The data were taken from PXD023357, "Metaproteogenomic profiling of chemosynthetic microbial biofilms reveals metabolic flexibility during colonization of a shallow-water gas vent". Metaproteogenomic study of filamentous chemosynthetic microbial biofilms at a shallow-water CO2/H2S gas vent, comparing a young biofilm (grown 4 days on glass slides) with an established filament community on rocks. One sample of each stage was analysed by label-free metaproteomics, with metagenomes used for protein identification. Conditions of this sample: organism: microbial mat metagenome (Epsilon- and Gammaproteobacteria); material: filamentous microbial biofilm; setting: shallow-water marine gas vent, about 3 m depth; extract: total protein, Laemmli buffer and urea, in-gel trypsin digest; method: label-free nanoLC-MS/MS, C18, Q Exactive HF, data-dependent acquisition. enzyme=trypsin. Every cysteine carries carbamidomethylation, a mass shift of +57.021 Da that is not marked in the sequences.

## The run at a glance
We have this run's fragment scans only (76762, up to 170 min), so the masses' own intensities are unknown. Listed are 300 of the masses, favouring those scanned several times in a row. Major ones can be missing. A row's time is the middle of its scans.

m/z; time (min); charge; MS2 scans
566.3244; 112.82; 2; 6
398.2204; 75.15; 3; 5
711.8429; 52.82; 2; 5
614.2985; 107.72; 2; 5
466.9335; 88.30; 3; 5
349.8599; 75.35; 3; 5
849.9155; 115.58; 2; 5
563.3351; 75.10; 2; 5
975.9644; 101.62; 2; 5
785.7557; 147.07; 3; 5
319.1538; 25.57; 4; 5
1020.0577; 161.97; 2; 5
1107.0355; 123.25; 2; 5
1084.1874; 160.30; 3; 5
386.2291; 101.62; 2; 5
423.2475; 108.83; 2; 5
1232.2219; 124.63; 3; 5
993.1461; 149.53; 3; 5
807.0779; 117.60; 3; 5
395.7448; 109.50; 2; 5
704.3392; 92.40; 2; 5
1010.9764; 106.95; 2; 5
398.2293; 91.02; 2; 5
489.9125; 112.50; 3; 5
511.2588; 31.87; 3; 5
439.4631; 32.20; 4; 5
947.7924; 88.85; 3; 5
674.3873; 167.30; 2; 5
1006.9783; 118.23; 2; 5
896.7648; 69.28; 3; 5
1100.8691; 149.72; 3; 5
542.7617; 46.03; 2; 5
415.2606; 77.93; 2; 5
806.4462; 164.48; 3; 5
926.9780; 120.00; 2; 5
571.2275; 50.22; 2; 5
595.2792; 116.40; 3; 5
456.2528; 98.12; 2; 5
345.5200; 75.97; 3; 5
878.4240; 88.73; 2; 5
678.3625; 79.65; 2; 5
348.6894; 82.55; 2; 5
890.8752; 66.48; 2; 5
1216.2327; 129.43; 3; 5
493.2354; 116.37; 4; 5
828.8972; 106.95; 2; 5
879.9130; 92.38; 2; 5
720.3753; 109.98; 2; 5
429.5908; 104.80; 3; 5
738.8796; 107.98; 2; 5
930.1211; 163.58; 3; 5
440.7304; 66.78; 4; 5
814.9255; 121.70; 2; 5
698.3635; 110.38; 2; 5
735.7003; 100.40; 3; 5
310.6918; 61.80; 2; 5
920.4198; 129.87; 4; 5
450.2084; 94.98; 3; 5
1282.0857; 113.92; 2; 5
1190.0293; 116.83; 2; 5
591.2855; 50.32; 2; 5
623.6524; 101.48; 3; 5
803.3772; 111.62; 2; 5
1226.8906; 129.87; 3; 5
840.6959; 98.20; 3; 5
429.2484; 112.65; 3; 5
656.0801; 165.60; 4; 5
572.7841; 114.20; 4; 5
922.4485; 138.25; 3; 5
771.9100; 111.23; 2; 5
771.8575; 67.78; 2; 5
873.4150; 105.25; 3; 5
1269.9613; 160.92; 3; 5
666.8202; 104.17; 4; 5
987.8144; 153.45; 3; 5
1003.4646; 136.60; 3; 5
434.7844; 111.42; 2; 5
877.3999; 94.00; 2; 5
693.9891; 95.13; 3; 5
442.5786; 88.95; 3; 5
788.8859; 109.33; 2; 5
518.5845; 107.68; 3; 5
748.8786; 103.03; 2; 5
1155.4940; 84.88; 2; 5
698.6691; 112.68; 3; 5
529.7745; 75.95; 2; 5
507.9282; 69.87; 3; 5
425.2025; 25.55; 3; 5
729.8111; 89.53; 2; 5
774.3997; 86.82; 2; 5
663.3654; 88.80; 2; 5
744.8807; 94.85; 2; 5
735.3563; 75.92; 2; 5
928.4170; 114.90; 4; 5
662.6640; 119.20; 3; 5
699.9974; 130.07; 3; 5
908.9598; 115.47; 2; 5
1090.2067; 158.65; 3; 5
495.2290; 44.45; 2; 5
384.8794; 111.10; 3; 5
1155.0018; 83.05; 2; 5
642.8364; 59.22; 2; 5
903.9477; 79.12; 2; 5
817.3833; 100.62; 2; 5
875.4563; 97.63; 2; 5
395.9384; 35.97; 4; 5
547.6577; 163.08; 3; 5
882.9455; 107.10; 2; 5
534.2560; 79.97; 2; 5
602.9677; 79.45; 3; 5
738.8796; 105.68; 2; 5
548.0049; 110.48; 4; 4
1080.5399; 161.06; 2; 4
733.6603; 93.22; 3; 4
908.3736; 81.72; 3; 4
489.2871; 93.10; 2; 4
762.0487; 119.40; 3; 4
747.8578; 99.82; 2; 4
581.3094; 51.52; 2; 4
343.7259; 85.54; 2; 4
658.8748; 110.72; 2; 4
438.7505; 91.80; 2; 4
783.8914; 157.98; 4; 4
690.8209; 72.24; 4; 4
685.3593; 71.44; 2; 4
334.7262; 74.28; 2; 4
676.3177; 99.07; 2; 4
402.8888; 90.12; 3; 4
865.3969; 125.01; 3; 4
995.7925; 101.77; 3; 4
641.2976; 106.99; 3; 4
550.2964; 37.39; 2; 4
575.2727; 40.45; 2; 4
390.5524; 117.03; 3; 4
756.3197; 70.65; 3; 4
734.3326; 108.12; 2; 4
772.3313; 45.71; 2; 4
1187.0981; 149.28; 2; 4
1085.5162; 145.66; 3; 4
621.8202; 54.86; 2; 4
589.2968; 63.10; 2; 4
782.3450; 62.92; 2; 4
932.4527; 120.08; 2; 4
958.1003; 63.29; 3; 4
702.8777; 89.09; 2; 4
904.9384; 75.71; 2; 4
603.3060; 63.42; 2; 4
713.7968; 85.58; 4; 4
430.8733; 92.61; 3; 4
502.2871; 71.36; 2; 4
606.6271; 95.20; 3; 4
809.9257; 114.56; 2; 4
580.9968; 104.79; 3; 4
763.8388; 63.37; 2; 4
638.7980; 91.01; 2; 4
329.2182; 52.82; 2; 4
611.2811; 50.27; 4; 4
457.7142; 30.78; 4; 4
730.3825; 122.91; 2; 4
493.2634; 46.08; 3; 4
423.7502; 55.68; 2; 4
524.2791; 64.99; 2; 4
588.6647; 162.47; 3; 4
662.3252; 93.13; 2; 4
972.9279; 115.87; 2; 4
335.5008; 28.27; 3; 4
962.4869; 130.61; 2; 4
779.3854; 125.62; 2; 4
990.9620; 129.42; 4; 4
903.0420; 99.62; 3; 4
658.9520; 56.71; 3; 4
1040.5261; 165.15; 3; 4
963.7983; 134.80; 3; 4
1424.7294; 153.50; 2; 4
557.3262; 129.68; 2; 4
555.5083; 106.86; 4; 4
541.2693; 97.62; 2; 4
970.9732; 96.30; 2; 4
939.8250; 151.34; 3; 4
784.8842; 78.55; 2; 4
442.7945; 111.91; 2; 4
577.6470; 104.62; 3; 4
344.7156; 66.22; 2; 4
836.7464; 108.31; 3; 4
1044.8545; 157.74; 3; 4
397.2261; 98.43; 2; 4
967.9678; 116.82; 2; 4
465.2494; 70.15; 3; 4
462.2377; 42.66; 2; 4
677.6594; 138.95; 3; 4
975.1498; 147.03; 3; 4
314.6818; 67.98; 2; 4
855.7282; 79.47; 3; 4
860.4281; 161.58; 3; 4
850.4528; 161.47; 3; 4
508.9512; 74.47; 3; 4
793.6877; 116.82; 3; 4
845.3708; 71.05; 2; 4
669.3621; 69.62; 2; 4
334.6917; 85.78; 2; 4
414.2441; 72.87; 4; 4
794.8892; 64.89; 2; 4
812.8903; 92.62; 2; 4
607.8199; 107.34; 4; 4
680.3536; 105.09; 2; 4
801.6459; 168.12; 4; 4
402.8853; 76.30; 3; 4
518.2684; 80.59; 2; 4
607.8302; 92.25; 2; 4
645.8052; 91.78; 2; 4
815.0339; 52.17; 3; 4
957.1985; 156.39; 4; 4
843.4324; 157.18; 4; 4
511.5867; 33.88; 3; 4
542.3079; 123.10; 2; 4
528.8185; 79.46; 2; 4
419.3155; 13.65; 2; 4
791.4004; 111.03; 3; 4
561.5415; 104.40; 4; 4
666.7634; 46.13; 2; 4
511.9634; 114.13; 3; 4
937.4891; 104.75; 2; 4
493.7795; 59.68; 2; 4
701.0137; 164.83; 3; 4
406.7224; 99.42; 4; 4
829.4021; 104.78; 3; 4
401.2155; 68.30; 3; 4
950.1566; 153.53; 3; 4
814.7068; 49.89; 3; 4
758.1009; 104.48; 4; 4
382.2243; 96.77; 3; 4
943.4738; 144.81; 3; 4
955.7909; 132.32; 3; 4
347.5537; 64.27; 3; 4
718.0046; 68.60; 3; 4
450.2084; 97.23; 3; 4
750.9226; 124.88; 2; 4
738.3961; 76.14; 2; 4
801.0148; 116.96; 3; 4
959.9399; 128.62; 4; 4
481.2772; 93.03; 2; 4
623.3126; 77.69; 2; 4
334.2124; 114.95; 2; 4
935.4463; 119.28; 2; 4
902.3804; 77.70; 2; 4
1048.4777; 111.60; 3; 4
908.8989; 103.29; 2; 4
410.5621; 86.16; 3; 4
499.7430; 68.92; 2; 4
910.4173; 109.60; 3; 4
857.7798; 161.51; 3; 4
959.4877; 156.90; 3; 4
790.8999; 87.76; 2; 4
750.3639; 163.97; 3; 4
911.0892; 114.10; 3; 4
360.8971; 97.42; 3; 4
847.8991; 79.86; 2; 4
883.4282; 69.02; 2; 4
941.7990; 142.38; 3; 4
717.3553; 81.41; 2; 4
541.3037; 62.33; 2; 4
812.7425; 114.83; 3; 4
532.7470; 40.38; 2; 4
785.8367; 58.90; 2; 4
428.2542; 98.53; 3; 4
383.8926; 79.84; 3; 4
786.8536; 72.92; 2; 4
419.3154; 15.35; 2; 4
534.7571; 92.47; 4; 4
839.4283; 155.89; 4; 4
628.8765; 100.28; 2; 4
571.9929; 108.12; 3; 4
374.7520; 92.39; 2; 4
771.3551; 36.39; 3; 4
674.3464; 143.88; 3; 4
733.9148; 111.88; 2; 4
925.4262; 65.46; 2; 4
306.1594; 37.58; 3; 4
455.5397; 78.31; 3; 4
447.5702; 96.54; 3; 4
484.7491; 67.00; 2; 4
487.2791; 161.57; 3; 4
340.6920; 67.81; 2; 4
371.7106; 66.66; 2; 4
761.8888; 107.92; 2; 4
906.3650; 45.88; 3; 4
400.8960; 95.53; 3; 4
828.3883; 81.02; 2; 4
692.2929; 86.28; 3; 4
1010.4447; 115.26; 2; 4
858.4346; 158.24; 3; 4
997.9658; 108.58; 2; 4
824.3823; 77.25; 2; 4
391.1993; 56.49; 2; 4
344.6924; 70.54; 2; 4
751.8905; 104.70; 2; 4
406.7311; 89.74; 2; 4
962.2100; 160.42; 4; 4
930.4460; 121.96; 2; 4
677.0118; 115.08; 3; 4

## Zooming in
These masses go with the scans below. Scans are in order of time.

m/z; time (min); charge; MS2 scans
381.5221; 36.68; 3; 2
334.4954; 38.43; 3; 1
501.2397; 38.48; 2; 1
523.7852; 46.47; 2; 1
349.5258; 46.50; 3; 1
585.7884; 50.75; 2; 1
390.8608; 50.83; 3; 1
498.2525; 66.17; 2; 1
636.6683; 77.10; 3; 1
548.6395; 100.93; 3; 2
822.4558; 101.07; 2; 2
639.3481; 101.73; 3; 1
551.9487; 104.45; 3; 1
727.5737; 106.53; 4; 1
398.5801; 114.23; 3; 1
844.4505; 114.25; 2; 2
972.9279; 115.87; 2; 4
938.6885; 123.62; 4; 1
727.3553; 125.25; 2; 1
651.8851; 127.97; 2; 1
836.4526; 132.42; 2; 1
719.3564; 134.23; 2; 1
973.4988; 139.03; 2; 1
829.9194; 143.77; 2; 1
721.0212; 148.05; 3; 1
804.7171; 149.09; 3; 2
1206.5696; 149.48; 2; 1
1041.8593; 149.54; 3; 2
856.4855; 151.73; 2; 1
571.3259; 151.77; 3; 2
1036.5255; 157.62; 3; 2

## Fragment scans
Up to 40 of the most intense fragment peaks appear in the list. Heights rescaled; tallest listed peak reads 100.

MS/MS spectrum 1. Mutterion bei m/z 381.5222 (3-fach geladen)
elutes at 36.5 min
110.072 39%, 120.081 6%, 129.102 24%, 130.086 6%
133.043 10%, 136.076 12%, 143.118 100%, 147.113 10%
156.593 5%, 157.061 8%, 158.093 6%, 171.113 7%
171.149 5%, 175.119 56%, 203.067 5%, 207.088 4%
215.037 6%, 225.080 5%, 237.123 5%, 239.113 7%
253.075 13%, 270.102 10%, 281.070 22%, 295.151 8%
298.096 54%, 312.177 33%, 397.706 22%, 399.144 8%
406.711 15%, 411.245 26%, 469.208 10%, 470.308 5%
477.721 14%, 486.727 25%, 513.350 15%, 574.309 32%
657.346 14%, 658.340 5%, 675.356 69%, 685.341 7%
Ranking:
- GLCHTYVHR [99%]
Assignments:
a2: 143.118
y5: 675.356
y1: 175.119
CH internal: 298.096
imm(H): 110.072
y2: 312.177
y4: 574.309
y3: 411.245
y7^2: 486.727
y6-H2O^2: 397.706
y6^2: 406.711
y5-H2O: 657.346
y7-H2O^2: 477.721
imm(Y): 136.076
CH-CO internal: 270.102
imm(C(cam)): 133.043
CHT internal: 399.144
y2-NH3: 295.151
HT internal: 239.113
b2: 171.113
y1-NH3: 158.093
y2^2: 156.593

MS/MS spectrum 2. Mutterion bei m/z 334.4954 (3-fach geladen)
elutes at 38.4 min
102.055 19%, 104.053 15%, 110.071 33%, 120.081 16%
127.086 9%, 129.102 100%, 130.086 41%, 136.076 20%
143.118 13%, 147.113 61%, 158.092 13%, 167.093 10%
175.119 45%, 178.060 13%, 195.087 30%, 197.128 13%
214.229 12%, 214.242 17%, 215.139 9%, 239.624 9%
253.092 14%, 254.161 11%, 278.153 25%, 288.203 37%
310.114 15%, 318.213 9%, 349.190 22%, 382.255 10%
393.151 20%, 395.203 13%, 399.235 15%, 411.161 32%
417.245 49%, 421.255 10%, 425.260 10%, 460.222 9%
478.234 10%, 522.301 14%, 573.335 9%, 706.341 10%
Ranking:
- TGHDIEAMK [99%]
Assignments:
y1-H2O: 129.102
y1: 147.113
y1-NH3: 130.086
imm(H): 110.071
b4: 411.161
y2: 278.153
y3: 349.190
b4-H2O: 393.151
imm(E): 102.055
GHD internal: 310.114
imm(M): 104.053
y6: 706.341
y4: 478.234
y4-H2O: 460.222

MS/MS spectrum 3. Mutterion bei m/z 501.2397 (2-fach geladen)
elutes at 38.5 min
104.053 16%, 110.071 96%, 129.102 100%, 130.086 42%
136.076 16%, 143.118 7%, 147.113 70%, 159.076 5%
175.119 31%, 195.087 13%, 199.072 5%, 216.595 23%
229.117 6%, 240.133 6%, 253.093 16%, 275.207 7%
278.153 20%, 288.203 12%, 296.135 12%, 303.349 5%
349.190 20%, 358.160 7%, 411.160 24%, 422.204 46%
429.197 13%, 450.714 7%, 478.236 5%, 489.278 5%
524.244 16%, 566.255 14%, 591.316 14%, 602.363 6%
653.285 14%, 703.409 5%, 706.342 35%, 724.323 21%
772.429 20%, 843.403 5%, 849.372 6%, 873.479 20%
The same neutral mass as scan 2, in a different charge state and at about the same time. The peaks in common include scan 2's b4, y1, y2, y3, y4 and y6.
Ranking:
- TGHDIEAMK [99%]
Assignments:
y1-H2O: 129.102
imm(H): 110.071
y1: 147.113
y7^2: 422.204
y1-NH3: 130.086
y6: 706.342
b4: 411.160
b7: 724.323
y3: 349.190
y2: 278.153
b5: 524.244
imm(M): 104.053
HD internal: 253.093
y5: 591.316
b6: 653.285
GH internal: 195.087
DIEA internal: 429.197
b3: 296.135
y8^2: 450.714
DIE internal: 358.160
DI internal: 229.117
b2: 159.076
y4: 478.236
y7: 843.403

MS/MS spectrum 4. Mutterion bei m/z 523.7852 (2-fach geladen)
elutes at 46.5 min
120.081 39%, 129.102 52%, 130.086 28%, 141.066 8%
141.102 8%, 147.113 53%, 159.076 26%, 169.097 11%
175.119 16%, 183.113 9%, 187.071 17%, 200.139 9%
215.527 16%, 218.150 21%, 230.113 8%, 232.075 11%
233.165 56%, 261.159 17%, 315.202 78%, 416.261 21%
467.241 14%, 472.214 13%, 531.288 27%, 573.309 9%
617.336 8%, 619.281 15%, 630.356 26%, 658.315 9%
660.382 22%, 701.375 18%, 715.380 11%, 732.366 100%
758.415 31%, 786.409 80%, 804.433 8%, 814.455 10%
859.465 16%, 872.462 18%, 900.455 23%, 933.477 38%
Ranking:
- LFAERDPAK [99%]
Assignments:
b6: 732.366
y7: 786.409
y3: 315.202
a2: 233.165
y1: 147.113
y1-H2O: 129.102
imm(F): 120.081
y8: 933.477
y1-NH3: 130.086
b8: 900.455
y2: 218.150
a8: 872.462
b2: 261.159
y8^2: 467.241
AERD internal: 472.214
PA internal: 169.097
y2-H2O: 200.139
PA-CO internal: 141.102
b5: 617.336

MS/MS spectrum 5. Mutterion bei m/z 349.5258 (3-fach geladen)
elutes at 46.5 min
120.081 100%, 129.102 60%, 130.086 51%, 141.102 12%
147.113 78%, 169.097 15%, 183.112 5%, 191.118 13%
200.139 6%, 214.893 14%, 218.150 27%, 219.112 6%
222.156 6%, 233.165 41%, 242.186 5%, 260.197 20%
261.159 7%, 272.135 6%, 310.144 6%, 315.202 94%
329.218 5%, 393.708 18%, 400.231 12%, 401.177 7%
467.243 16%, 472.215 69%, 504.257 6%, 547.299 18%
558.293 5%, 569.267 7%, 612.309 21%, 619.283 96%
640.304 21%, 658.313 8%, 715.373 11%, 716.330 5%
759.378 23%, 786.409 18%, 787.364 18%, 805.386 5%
Same neutral mass as scan 4, in a different charge state and at about the same time. The peaks in common include that scan's b2, y1, y2, y3, y7 and y8^2.
Ranking:
- LFAERDPAK [99%]
Assignments:
imm(F): 120.081
y3: 315.202
y1: 147.113
AERD internal: 472.215
y1-H2O: 129.102
y1-NH3: 130.086
a2: 233.165
y2: 218.150
y7: 786.409
y7^2: 393.708
y8^2: 467.243
PA internal: 169.097
FA-CO internal: 191.118
PA-CO internal: 141.102
y6: 715.373
ERD internal: 401.177
b2: 261.159
FAER internal: 504.257
RD internal: 272.135
FA internal: 219.112
y2-H2O: 200.139

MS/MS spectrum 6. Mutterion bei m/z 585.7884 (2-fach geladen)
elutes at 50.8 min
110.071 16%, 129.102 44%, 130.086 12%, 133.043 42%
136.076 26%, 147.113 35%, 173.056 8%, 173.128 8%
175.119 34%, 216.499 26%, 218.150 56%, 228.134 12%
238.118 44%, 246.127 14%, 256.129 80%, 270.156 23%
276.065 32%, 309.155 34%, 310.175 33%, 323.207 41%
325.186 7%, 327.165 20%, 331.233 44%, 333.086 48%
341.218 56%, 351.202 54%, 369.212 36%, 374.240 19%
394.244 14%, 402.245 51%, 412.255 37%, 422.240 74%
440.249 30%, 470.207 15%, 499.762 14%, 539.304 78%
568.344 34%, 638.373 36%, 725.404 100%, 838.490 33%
Ranking:
- GDCLSVHGVAR [99%]
Assignments:
y7: 725.404
y5: 539.304
y4: 402.245
b3: 333.086
imm(C(cam)): 133.043
y6: 638.373
y1: 175.119
y8: 838.490
y5^2: 270.156
imm(H): 110.071
y9^2: 499.762
GVA internal: 228.134
b2: 173.056

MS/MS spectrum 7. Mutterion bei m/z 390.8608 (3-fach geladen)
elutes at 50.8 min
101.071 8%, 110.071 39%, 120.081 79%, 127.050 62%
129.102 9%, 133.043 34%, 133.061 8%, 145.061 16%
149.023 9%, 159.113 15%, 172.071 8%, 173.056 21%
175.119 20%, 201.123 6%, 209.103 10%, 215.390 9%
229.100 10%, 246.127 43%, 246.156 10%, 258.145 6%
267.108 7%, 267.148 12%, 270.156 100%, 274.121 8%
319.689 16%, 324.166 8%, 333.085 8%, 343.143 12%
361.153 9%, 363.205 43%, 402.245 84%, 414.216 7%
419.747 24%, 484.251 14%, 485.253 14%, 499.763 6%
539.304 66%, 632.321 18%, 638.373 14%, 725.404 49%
The same neutral mass as scan 6, at another charge and at about the same time. The peaks in common include scan 6's b3, y1, y4, y5, y5^2, y6, y7 and y9^2.
Ranking:
- GDCLSVHGVAR [99%]
Assignments:
y5^2: 270.156
y4: 402.245
y5: 539.304
y7: 725.404
y7^2: 363.205
CL-CO internal: 246.127
imm(H): 110.071
imm(C(cam)): 133.043
y8^2: 419.747
b2: 173.056
y1: 175.119
a2: 145.061
y6^2: 319.689
y6: 638.373
CLS-H2O internal: 343.143
y2: 246.156
CLS internal: 361.153
SVH internal: 324.166
b3: 333.085
CL internal: 274.121
LS internal: 201.123
y9^2: 499.763

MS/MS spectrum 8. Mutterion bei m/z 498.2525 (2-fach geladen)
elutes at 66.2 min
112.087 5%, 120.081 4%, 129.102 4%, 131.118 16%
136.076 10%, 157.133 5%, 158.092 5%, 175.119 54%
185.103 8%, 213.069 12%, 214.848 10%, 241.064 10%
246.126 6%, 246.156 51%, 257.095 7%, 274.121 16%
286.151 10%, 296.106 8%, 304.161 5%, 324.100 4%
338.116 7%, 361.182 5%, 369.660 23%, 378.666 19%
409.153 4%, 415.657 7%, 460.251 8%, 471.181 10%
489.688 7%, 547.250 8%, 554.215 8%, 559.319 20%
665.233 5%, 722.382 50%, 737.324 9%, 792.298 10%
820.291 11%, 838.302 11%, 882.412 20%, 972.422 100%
Ranking:
- ICYVVDAR [99%]
Assignments:
y1: 175.119
y2: 246.156
y6: 722.382
y7: 882.412
y5: 559.319
b2: 274.121
imm(Y): 136.076
y4: 460.251
CY-CO internal: 296.106
a2: 246.126
imm(R-NH3): 112.087
y1-NH3: 158.092
y3: 361.182
CY internal: 324.100

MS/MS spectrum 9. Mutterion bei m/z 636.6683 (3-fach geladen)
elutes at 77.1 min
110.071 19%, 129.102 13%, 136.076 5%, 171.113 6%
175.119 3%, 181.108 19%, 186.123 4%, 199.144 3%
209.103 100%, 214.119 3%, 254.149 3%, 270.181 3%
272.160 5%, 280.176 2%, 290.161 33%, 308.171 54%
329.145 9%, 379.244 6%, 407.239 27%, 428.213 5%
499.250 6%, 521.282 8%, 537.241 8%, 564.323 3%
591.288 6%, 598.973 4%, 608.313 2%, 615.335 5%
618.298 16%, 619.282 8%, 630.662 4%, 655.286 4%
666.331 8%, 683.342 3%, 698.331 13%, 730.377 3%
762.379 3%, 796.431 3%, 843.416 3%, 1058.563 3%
Ranking:
- IGTLKPTQ(deam)GLDKGM(ox)FER [80%]
Assignments:
y12^2: 698.331
y12-CH4SO^2: 666.331
y5-CH4SO: 591.288
b2: 171.113
p-CH4SO^3: 615.335
b3: 272.160
y5: 655.286
y16^3: 598.973
p-H2O^3: 630.662
y13^2: 762.379
b3-H2O: 254.149
y1: 175.119
y13-CH4SO^2: 730.377

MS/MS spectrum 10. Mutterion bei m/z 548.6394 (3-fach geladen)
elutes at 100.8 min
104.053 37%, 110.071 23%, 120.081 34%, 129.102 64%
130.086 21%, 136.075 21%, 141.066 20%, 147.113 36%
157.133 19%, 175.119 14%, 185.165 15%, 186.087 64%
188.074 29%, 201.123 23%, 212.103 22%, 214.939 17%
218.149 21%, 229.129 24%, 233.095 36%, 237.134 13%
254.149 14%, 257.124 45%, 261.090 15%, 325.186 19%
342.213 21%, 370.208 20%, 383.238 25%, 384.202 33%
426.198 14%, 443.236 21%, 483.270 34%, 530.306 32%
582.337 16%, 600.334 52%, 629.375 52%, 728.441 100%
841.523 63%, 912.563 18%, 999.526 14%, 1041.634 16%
Ranking:
- MEQTLSIIKPDAVAK [99%]
Assignments:
y1-H2O: 129.102
y6: 600.334
imm(M): 104.053
y1: 147.113
a2: 233.095
y2-NH3: 201.123
y1-NH3: 130.086
y2: 218.149
y10: 1041.634
b2: 261.090

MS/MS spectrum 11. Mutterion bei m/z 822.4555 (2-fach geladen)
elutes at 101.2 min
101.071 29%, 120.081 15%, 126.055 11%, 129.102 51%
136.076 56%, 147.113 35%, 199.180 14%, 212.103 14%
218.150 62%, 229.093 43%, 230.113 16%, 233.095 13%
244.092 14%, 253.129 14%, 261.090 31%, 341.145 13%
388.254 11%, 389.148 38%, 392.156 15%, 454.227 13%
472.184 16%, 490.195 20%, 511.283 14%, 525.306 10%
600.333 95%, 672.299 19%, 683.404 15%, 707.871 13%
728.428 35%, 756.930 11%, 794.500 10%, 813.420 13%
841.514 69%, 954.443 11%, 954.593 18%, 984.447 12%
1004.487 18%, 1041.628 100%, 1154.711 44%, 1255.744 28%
Same neutral mass as scan 10, at another charge. Shared peaks include scan 10's b2, y1, y2, y6 and y10.
Ranking:
- MEQTLSIIKPDAVAK [99%]
Assignments:
y10: 1041.628
y6: 600.333
y8: 841.514
y2: 218.150
y1-H2O: 129.102
y11: 1154.711
b3: 389.148
y1: 147.113
y7: 728.428
b2: 261.090
imm(Q): 101.071
b4: 490.195
b6-H2O: 672.299
y9: 954.593
b4-H2O: 472.184
QT internal: 230.113
y13-H2O^2: 683.404
QT-H2O internal: 212.103
PDAVA internal: 454.227
a2: 233.095
y14^2: 756.930
y4: 388.254

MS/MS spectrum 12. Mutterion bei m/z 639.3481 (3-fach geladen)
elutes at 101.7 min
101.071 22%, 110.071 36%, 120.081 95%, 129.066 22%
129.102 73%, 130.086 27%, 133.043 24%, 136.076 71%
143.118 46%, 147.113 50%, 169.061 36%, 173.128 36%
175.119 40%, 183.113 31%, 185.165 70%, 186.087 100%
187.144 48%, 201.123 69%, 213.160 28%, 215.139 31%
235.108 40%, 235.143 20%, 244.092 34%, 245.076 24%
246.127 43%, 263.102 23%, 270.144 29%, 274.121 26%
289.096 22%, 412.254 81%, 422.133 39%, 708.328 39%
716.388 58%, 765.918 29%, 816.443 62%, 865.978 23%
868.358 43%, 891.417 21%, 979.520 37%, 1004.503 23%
Ranking:
- GQVTVETDGGLKTGLDVVK [90%]
Assignments:
b2: 186.087
y1-H2O: 129.102
y16^2: 816.443
y14^2: 716.388
y1: 147.113
y3^2: 173.128
b2-NH3: 169.061
y15^2: 765.918
y1-NH3: 130.086
y17^2: 865.978
imm(Q): 101.071

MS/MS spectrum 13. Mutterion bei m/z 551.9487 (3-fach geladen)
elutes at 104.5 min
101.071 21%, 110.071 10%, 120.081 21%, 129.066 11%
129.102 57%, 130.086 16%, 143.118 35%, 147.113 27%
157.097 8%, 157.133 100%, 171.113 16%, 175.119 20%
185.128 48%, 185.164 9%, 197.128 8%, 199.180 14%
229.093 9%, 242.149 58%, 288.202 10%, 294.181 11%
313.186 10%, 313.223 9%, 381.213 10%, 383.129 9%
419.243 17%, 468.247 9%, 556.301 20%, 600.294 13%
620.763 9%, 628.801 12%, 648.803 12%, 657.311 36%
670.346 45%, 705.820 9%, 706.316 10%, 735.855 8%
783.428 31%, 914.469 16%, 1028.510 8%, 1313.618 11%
Ranking:
- AIGVGGGGGNMINHMIR [99%]
Assignments:
a2: 157.133
b3: 242.149
GV-CO internal: 129.102
b2: 185.128
y5: 670.346
y13^2: 657.311
IG-CO internal: 143.118
y6: 783.428
y4: 556.301
y1: 175.119
y3: 419.243
y7: 914.469
IG internal: 171.113
y11^2: 600.294
y13-NH3^2: 648.803
y12^2: 628.801
y13: 1313.618
y2: 288.202
imm(H): 110.071
GGN internal: 229.093
GV internal: 157.097
y8: 1028.510

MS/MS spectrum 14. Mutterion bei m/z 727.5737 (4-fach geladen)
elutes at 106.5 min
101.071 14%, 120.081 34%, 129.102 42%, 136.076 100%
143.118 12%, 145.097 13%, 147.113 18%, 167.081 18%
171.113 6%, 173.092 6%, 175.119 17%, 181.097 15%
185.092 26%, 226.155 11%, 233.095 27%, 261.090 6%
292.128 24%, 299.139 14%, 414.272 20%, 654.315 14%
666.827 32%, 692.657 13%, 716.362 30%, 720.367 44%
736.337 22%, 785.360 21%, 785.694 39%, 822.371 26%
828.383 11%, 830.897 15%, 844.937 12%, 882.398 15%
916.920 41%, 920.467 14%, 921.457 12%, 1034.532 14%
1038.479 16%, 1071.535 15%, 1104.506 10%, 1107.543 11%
Ranking:
- EMYQFMDKGDNDVCMRPEGTAGVVR as its M+2 isotope [85%]
Assignments:
imm(Y): 136.076
y17^2: 916.920
y21^3 M+1: 785.694
imm(F): 120.081
y12^2: 666.827
y13^2: 716.362
a2: 233.095
YQ internal: 292.128
y20^3: 736.337
y21^3: 785.360
y1: 175.119
y19^2: 1038.479
y15^2: 830.897
y23^3: 882.398
y18^3: 654.315
imm(Q): 101.071
TA-CO internal: 145.097
y19^3: 692.657
b2: 261.090
TA internal: 173.092

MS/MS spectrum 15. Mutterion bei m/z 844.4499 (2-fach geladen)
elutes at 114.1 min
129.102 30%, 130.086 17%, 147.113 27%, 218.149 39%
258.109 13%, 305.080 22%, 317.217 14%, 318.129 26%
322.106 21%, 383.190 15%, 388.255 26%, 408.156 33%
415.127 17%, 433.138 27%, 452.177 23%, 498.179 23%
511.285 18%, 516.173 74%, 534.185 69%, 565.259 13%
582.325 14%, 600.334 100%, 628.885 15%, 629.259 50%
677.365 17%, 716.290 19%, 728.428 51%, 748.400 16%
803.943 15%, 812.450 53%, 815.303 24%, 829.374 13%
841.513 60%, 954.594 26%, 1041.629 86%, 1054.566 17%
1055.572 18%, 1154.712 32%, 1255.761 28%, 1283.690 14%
Against scan 11, the neutral mass is about 43.99 Da heavier. Recurring here: that scan's y2, y4, y6, y7, y8, y9, y10 and y11. Shifted by that mass: that scan's b2 to 305.080, b3 to 433.138, b4 to 534.185.
Ranking:
- (fo)-M(ox)EQTLSIIKPDAVAK [90%]
Assignments:
y6: 600.334
y10: 1041.629
b4-H2O: 516.173
b4: 534.185
y8: 841.513
p-CH4SO^2: 812.450
y7: 728.428
b5-H2O: 629.259
y2: 218.149
y11: 1154.712
y1-H2O: 129.102
y12: 1255.761
b3: 433.138
y1: 147.113
y4: 388.255
y9: 954.594
b2: 305.080
b6-H2O: 716.290
y1-NH3: 130.086
b3-H2O: 415.127
PDAV internal: 383.190
y6-H2O: 582.325
y3: 317.217
b7-H2O: 829.374
EQ internal: 258.109

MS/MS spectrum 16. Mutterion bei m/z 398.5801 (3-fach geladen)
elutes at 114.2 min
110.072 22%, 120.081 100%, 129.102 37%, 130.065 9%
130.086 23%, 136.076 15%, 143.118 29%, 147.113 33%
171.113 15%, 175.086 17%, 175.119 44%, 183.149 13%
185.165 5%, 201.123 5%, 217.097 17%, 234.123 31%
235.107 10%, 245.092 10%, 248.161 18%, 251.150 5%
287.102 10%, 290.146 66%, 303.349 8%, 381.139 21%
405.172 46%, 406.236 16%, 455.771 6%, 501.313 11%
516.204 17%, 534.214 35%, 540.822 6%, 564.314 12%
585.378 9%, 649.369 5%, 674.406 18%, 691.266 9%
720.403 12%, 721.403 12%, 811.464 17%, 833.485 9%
Ranking:
- IGLVHLEAITK [99%]
Assignments:
y1-H2O: 129.102
y1: 147.113
a2: 143.118
y1-NH3: 130.086
imm(H): 110.072
y2: 248.161
y6: 674.406
y7: 811.464
y7^2: 406.236
b2: 171.113
b8: 833.485
y10^2: 540.822
y8^2: 455.771

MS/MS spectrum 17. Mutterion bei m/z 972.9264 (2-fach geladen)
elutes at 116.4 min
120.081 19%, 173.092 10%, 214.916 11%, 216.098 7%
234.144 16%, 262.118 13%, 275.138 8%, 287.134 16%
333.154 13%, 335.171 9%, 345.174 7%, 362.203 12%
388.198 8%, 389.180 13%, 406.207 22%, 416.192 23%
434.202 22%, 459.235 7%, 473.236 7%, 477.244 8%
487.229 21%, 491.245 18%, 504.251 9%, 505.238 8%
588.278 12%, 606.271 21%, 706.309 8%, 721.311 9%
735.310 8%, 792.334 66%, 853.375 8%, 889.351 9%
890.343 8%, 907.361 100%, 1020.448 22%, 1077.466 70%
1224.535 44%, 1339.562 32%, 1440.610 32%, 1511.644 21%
Ranking: unassigned

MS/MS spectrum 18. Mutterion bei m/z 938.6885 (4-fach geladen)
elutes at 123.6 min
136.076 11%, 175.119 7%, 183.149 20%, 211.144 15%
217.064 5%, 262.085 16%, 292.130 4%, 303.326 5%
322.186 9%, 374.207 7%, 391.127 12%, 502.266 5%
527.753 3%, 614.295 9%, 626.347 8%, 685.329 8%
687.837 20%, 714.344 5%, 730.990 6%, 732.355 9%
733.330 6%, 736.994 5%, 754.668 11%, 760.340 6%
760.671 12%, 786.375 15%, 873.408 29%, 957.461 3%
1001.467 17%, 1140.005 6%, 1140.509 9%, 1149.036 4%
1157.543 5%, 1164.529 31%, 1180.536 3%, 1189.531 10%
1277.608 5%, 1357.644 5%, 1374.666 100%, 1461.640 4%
Ranking:
- M(ox)NEQTLAIHAGYEKDAQ(deam)GTMAVPIYQSTAYEFR as its M+1 isotope [50%]
- M(ox)NEQTLAIHAGYEKDAQGTMAVPIYQSTAYEFR as its M+2 isotope [20%]
- M(ox)NEQ(deam)TLAIHAGYEKDAQGTMAVPIYQSTAYEFR as its M+1 isotope [15%]
Assignments, taking the likeliest candidate:
y11: 1374.666
y9: 1164.529
y7: 873.408
PI-CO internal: 183.149
y11^2: 687.837
y8: 1001.467
b2: 262.085
PI internal: 211.144
y6: 786.375
b3: 391.127
imm(Y): 136.076
y4: 614.295
y2: 322.186
y5: 685.329
y1: 175.119
PIY internal: 374.207
y11-NH3: 1357.644
y10: 1277.608
PIYQ internal: 502.266
YQ internal: 292.130
b9^2: 527.753
b22-NH3^2: 1180.536

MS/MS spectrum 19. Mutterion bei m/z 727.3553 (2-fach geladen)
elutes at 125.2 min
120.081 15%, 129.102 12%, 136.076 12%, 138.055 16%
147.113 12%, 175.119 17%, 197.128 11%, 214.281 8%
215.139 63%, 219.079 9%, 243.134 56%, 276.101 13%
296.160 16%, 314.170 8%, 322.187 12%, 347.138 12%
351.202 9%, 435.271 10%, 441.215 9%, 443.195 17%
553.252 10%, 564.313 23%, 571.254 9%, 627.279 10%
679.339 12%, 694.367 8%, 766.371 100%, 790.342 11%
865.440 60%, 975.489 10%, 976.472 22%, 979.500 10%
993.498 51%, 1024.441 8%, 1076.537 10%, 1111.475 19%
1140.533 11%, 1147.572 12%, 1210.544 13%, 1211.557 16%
Ranking:
- ELAM(ox)QVSDELFR [99%]
Assignments:
y6: 766.371
a2: 215.139
y7: 865.440
b2: 243.134
y8: 993.498
y4: 564.313
y8-NH3: 976.472
b4-H2O: 443.195
y1: 175.119
b3-H2O: 296.160
imm(F): 120.081
M(ox)Q internal: 276.101
y10-CH4SO: 1147.572
y5: 679.339
AM(ox)Q internal: 347.138
y2: 322.187
y9: 1140.533
y9-CH4SO: 1076.537
y3: 435.271
y8-H2O: 975.489
b5-H2O: 571.254
AM(ox) internal: 219.079
b3: 314.170

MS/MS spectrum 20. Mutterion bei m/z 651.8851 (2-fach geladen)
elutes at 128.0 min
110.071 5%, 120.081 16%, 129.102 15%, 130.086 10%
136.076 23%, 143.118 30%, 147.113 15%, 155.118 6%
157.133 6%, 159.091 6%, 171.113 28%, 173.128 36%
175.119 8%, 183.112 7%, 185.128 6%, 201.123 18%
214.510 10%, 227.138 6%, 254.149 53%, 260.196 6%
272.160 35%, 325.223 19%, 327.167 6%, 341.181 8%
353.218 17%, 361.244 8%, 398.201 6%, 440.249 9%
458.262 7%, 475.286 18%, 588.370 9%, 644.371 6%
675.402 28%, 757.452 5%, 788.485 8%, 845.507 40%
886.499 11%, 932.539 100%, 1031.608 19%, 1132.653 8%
Ranking:
- GLTVSGLSINTLK [99%]
Assignments:
y9: 932.539
b3-H2O: 254.149
y8: 845.507
TV-CO internal: 173.128
b3: 272.160
a2: 143.118
y6: 675.402
b2: 171.113
y10: 1031.608
y4: 475.286
TV internal: 201.123
b4-H2O: 353.218
y1-H2O: 129.102
y1: 147.113
y1-NH3: 130.086
y5: 588.370
b5-H2O: 440.249
y7: 788.485
y3: 361.244
y11: 1132.653
b5: 458.262
TV-H2O internal: 183.112
y2: 260.196

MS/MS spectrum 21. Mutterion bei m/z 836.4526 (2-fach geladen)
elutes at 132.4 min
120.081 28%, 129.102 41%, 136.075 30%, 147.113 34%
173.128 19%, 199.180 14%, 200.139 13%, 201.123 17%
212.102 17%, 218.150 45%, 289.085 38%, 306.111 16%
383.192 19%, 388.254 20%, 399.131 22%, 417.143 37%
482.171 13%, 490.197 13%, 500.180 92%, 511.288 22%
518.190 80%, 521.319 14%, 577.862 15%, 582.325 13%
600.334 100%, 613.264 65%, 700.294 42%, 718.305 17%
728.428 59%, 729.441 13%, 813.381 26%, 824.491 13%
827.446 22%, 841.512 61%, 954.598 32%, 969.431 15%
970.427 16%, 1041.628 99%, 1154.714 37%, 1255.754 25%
Compared with scan 15, this peptide measures about 15.99 Da lighter. Recurring here: that scan's y4, y6, y7, y8, y9, y10, y11 and y12. Shifted by that mass: that scan's b2 to 289.085, b3 to 417.143, b4 to 518.190.
Ranking:
- (fo)-MEQTLSIIKPDAVAK [90%]
Assignments:
y6: 600.334
y10: 1041.628
b4-H2O: 500.180
b4: 518.190
b5-H2O: 613.264
y8: 841.512
y7: 728.428
y2: 218.150
b6-H2O: 700.294
y1-H2O: 129.102
b2: 289.085
y11: 1154.714
b3: 417.143
y1: 147.113
y9: 954.598
b7-H2O: 813.381
y12: 1255.754
p-H2O^2: 827.446
b3-H2O: 399.131
y4: 388.254
PDAV internal: 383.192
y2-NH3: 201.123
b6: 718.305
y11^2: 577.862
y10^2: 521.319
y8-NH3: 824.491
y2-H2O: 200.139
a4: 490.197
y6-H2O: 582.325

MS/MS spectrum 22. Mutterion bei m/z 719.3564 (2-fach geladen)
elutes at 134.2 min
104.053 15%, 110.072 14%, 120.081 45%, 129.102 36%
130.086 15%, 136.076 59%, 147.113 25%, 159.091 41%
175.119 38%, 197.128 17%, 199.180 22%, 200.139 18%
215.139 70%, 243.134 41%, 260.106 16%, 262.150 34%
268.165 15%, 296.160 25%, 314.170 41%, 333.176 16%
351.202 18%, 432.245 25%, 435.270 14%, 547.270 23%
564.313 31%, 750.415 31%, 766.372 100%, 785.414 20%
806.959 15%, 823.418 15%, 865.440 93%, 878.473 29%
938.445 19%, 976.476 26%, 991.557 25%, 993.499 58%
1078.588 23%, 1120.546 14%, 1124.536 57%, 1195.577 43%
Against scan 19, the neutral mass is about 16.00 Da lighter. The peaks in common include scan 19's b2, b3, y1, y3, y4, y6, y7 and y8. Moved by the same mass: that scan's y9 to 1124.536.
Ranking:
- ELAMQVSDELFR [99%]
Assignments:
y6: 766.372
y7: 865.440
a2: 215.139
y8: 993.499
y9: 1124.536
imm(F): 120.081
y10: 1195.577
b2: 243.134
b3: 314.170
y1: 175.119
y4: 564.313
y8-NH3: 976.476
b3-H2O: 296.160
MQ internal: 260.106
imm(M): 104.053
y3: 435.270

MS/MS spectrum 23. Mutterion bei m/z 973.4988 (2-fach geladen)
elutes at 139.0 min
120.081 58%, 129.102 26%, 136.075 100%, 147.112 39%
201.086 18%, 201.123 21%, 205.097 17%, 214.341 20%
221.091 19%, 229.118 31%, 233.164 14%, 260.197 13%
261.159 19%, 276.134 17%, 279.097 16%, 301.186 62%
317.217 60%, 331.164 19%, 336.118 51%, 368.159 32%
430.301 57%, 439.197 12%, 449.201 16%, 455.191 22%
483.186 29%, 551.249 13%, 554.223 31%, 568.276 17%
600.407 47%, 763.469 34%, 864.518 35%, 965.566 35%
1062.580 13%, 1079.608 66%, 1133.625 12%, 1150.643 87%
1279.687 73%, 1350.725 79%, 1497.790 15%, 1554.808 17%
Ranking:
- IDYGFAEANTTYGIIGIK [99%]
Assignments:
imm(Y): 136.075
y11: 1150.643
y13: 1350.725
y12: 1279.687
y10: 1079.608
y3: 317.217
imm(F): 120.081
y4: 430.301
DYG internal: 336.118
y6: 600.407
y1: 147.112
y8: 864.518
y9: 965.566
y7: 763.469
YGF internal: 368.159
b2: 229.118
DYGF internal: 483.186
y1-H2O: 129.102
a2: 201.123
YG internal: 221.091
AE internal: 201.086
y15: 1554.808
GFA internal: 276.134
GF internal: 205.097
DY internal: 279.097
b4: 449.201
y14: 1497.790
y10-NH3: 1062.580
y2: 260.197
y11-NH3: 1133.625
YGFA internal: 439.197

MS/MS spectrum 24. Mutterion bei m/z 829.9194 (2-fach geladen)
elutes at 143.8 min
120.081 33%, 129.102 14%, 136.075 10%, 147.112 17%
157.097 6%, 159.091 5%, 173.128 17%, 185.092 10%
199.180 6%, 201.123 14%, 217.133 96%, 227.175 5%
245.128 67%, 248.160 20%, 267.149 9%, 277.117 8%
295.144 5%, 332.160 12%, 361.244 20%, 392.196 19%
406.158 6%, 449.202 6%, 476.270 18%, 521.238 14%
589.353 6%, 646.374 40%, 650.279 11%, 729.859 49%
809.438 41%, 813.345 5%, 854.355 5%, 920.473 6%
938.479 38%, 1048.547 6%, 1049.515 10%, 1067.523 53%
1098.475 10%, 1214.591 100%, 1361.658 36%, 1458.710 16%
Ranking:
- IAPYFEEYGLN(deam)LTK [99%]
Assignments:
y10: 1214.591
y9: 1067.523
y7: 809.438
y6: 646.374
y8: 938.479
imm(F): 120.081
y3: 361.244
y2: 248.160
y4: 476.270
y1: 147.112
y1-H2O: 129.102
APY internal: 332.160
y9-H2O: 1049.515
imm(Y): 136.075
FE internal: 277.117
FEE internal: 406.158
y5: 589.353
y8-H2O: 920.473
YGLN(deam) internal: 449.202

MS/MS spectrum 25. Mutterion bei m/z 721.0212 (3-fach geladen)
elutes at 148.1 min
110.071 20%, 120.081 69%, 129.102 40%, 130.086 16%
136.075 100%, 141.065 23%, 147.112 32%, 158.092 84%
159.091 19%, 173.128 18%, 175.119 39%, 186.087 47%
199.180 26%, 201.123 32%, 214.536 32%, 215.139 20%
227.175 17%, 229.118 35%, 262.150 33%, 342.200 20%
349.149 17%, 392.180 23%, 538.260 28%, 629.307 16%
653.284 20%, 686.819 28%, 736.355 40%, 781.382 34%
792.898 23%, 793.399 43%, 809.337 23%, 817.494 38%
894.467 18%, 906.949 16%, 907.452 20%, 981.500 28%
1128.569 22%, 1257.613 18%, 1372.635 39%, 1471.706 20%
Ranking:
- NAYDLLVDEFSIKDFESR [99%]
Assignments:
imm(Y): 136.075
a2: 158.092
imm(F): 120.081
b2: 186.087
y13^2 M+1: 793.399
y12^2: 736.355
y1: 175.119
y11: 1372.635
DL internal: 229.118
y6: 781.382
y2: 262.150
SI internal: 201.123
y8: 981.500
y4: 538.260
y11^2: 686.819
LL-CO internal: 199.180
YDL internal: 392.180
y13^2: 792.898
y9: 1128.569
y5: 653.284
DLL internal: 342.200
y15^2 M+1: 907.452
y12: 1471.706
y7: 894.467
y10: 1257.613
SI-CO internal: 173.128
b3: 349.149
LL internal: 227.175
y15^2: 906.949
y10^2: 629.307

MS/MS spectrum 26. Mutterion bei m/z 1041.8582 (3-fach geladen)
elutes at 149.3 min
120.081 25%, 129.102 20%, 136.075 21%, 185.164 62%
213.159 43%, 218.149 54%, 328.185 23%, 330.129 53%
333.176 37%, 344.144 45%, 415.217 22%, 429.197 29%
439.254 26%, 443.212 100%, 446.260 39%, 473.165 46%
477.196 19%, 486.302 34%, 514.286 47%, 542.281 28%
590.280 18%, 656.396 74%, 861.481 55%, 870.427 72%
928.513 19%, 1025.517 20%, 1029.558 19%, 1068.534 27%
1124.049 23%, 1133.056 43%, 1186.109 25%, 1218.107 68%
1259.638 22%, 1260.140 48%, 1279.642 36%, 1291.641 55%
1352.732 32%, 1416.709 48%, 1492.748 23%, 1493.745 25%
Ranking: none found

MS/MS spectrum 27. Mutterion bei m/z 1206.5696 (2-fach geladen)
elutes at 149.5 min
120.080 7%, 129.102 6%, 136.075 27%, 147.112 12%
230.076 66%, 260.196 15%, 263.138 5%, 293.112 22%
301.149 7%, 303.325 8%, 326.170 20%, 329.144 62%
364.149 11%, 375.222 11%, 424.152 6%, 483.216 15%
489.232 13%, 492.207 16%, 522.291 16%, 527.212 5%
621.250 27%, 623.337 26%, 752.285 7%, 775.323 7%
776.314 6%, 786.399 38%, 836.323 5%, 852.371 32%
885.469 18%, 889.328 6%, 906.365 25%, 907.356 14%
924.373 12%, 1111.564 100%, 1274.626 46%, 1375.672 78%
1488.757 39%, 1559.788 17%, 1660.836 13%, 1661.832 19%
Ranking:
- DNVYEMTAITYPEVYTFDLK [99%]
Assignments:
y9: 1111.564
y11: 1375.672
b2: 230.076
b3: 329.144
y10: 1274.626
y12: 1488.757
y6: 786.399
imm(Y): 136.075
b5: 621.250
y5: 623.337
b8-H2O: 906.365
YE internal: 293.112
PEV internal: 326.170
y14 M+1: 1661.832
y7: 885.469
y13: 1559.788
y4: 522.291
b4: 492.207
y2: 260.196
YPEV internal: 489.232
y14: 1660.836
y1: 147.112
b8: 924.373
TFD internal: 364.149
y3: 375.222
imm(F): 120.080
b6: 752.285
a3: 301.149
y1-H2O: 129.102
YEM internal: 424.152
YTFD internal: 527.212
VY internal: 263.138

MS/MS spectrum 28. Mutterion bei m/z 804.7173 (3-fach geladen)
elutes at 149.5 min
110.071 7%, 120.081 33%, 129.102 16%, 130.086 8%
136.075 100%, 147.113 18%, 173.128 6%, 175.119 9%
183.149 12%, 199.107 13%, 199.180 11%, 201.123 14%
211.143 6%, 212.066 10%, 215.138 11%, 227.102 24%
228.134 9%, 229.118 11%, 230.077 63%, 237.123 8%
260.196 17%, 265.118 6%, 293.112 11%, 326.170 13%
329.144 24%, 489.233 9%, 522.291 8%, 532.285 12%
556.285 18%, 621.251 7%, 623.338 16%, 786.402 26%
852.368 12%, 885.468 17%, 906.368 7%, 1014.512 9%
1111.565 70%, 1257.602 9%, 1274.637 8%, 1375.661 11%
Same neutral mass as scan 27, in a different charge state and at about the same time. Shared peaks include that scan's y1, y2, y4, y5, y6, y7, y9 and y10.
Ranking:
- DNVYEMTAITYPEVYTFDLK [99%]
Assignments:
imm(Y): 136.075
y9: 1111.565
b2: 230.077
imm(F): 120.081
y6: 786.402
b3: 329.144
PE internal: 227.102
y9^2: 556.285
y1: 147.113
y2: 260.196
y7: 885.468
y1-H2O: 129.102
y5: 623.338
EV-CO internal: 201.123
PEV internal: 326.170
PE-CO internal: 199.107
IT internal: 215.138
EV internal: 229.118
YE internal: 293.112
b2-H2O: 212.066
YPEV internal: 489.233
y10-NH3: 1257.602
y8: 1014.512
TY-CO internal: 237.123
y1-NH3: 130.086
y4: 522.291
y10: 1274.637
b8-H2O: 906.368
b5: 621.251
TY internal: 265.118

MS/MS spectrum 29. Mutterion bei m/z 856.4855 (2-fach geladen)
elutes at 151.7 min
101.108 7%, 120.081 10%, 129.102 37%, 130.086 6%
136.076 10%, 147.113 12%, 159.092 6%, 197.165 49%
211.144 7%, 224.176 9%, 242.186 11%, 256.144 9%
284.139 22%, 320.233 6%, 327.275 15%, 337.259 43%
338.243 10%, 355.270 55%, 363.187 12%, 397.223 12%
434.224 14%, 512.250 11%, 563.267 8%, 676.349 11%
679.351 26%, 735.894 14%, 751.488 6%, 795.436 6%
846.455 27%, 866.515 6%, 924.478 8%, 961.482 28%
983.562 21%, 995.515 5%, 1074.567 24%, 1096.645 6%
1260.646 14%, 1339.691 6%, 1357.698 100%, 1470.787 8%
Ranking:
- KLLPWIDGLLEASEK [99%]
Assignments:
y12: 1357.698
b3: 355.270
b3-H2O: 337.259
y1-H2O: 129.102
y9: 961.482
y8: 846.455
y12^2: 679.351
y10: 1074.567
PW internal: 284.139
a3: 327.275
y4: 434.224
y11: 1260.646
y13^2: 735.894
y1: 147.113
LPW internal: 397.223
y3: 363.187
y6: 676.349
PWID internal: 512.250
b2: 242.186
b3-NH3: 338.243
PW-CO internal: 256.144
b2-H2O: 224.176
y5: 563.267
y13: 1470.787
a1: 101.108
LP internal: 211.144
y12-H2O: 1339.691
b7: 866.515
y1-NH3: 130.086
b6: 751.488
imm(W): 159.092

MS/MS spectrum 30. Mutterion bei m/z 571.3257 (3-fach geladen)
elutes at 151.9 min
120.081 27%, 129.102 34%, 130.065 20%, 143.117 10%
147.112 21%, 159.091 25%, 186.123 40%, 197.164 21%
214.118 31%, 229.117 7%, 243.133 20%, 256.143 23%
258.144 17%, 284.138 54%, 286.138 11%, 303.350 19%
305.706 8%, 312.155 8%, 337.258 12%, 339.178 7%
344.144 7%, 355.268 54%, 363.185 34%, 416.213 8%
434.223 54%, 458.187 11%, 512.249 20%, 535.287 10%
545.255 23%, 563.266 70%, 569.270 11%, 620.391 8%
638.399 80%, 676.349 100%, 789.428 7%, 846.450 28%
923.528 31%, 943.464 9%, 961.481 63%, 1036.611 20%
The same neutral mass as scan 29, at another charge and at about the same time. Shared peaks include scan 29's b3, y1, y3, y4, y5, y6, y8 and y9.
Ranking:
- KLLPWIDGLLEASEK [99%]
Assignments:
y6: 676.349
b5: 638.399
y5: 563.266
y9: 961.481
PW internal: 284.138
y4: 434.223
b3: 355.268
y1-H2O: 129.102
y3: 363.185
b8: 923.528
y8: 846.450
imm(W): 159.091
PW-CO internal: 256.143
y5-H2O: 545.255
y1: 147.112
LE internal: 243.133
PWID internal: 512.249
y2-NH3^2: 130.065
b9: 1036.611
y2-H2O: 258.144
b3-H2O: 337.258
PWIDG internal: 569.270
IDG internal: 286.138
y9-H2O: 943.464
b5-H2O: 620.391
y4-H2O: 416.213
ID internal: 229.117
y7: 789.428

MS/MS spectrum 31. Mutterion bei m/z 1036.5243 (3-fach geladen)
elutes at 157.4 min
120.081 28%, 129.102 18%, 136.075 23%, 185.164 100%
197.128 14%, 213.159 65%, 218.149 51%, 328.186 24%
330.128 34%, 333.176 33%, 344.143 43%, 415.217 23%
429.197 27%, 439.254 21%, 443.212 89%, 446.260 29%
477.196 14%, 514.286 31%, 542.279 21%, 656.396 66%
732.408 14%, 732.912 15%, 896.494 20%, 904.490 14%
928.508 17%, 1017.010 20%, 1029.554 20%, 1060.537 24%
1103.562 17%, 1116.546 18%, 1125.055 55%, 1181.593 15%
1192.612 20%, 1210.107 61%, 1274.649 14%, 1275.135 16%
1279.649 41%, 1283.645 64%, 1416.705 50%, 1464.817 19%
Ranking: not identified

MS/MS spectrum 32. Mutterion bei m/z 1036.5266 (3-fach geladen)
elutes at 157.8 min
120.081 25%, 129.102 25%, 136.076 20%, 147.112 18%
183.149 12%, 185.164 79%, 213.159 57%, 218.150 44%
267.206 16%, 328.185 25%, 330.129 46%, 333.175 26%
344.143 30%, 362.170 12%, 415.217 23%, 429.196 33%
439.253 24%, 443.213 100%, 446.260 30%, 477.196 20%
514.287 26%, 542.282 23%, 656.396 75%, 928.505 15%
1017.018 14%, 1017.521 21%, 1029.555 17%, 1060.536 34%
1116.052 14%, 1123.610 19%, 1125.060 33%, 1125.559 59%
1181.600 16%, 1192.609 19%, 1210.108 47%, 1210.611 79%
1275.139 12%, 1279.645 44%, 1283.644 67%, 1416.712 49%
Ranking: no confident match

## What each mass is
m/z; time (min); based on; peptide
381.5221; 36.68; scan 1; GLCHTYVHR
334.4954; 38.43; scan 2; TGHDIEAMK
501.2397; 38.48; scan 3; TGHDIEAMK
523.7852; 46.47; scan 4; LFAERDPAK
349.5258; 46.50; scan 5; LFAERDPAK
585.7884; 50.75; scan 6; GDCLSVHGVAR
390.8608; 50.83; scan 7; GDCLSVHGVAR
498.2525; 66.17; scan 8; ICYVVDAR
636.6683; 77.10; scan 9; IGTLKPTQ(deam)GLDKGM(ox)FER (uncertain)
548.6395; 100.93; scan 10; MEQTLSIIKPDAVAK
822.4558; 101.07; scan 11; MEQTLSIIKPDAVAK
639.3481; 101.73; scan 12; GQVTVETDGGLKTGLDVVK
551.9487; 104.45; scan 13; AIGVGGGGGNMINHMIR
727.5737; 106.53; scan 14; EMYQFMDKGDNDVCMRPEGTAGVVR as its M+2 isotope
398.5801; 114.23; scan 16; IGLVHLEAITK
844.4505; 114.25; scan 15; (fo)-M(ox)EQTLSIIKPDAVAK
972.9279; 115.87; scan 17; unknown
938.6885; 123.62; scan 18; M(ox)NEQTLAIHAGYEKDAQ(deam)GTMAVPIYQSTAYEFR as its M+1 isotope (uncertain)
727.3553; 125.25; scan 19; ELAM(ox)QVSDELFR
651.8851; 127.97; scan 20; GLTVSGLSINTLK
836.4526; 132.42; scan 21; (fo)-MEQTLSIIKPDAVAK
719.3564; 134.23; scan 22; ELAMQVSDELFR
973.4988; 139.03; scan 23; IDYGFAEANTTYGIIGIK
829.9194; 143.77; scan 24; IAPYFEEYGLN(deam)LTK
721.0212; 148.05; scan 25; NAYDLLVDEFSIKDFESR
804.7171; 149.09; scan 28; DNVYEMTAITYPEVYTFDLK
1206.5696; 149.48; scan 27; DNVYEMTAITYPEVYTFDLK
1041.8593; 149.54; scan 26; unknown
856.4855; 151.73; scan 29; KLLPWIDGLLEASEK
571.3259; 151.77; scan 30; KLLPWIDGLLEASEK
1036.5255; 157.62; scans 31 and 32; unknown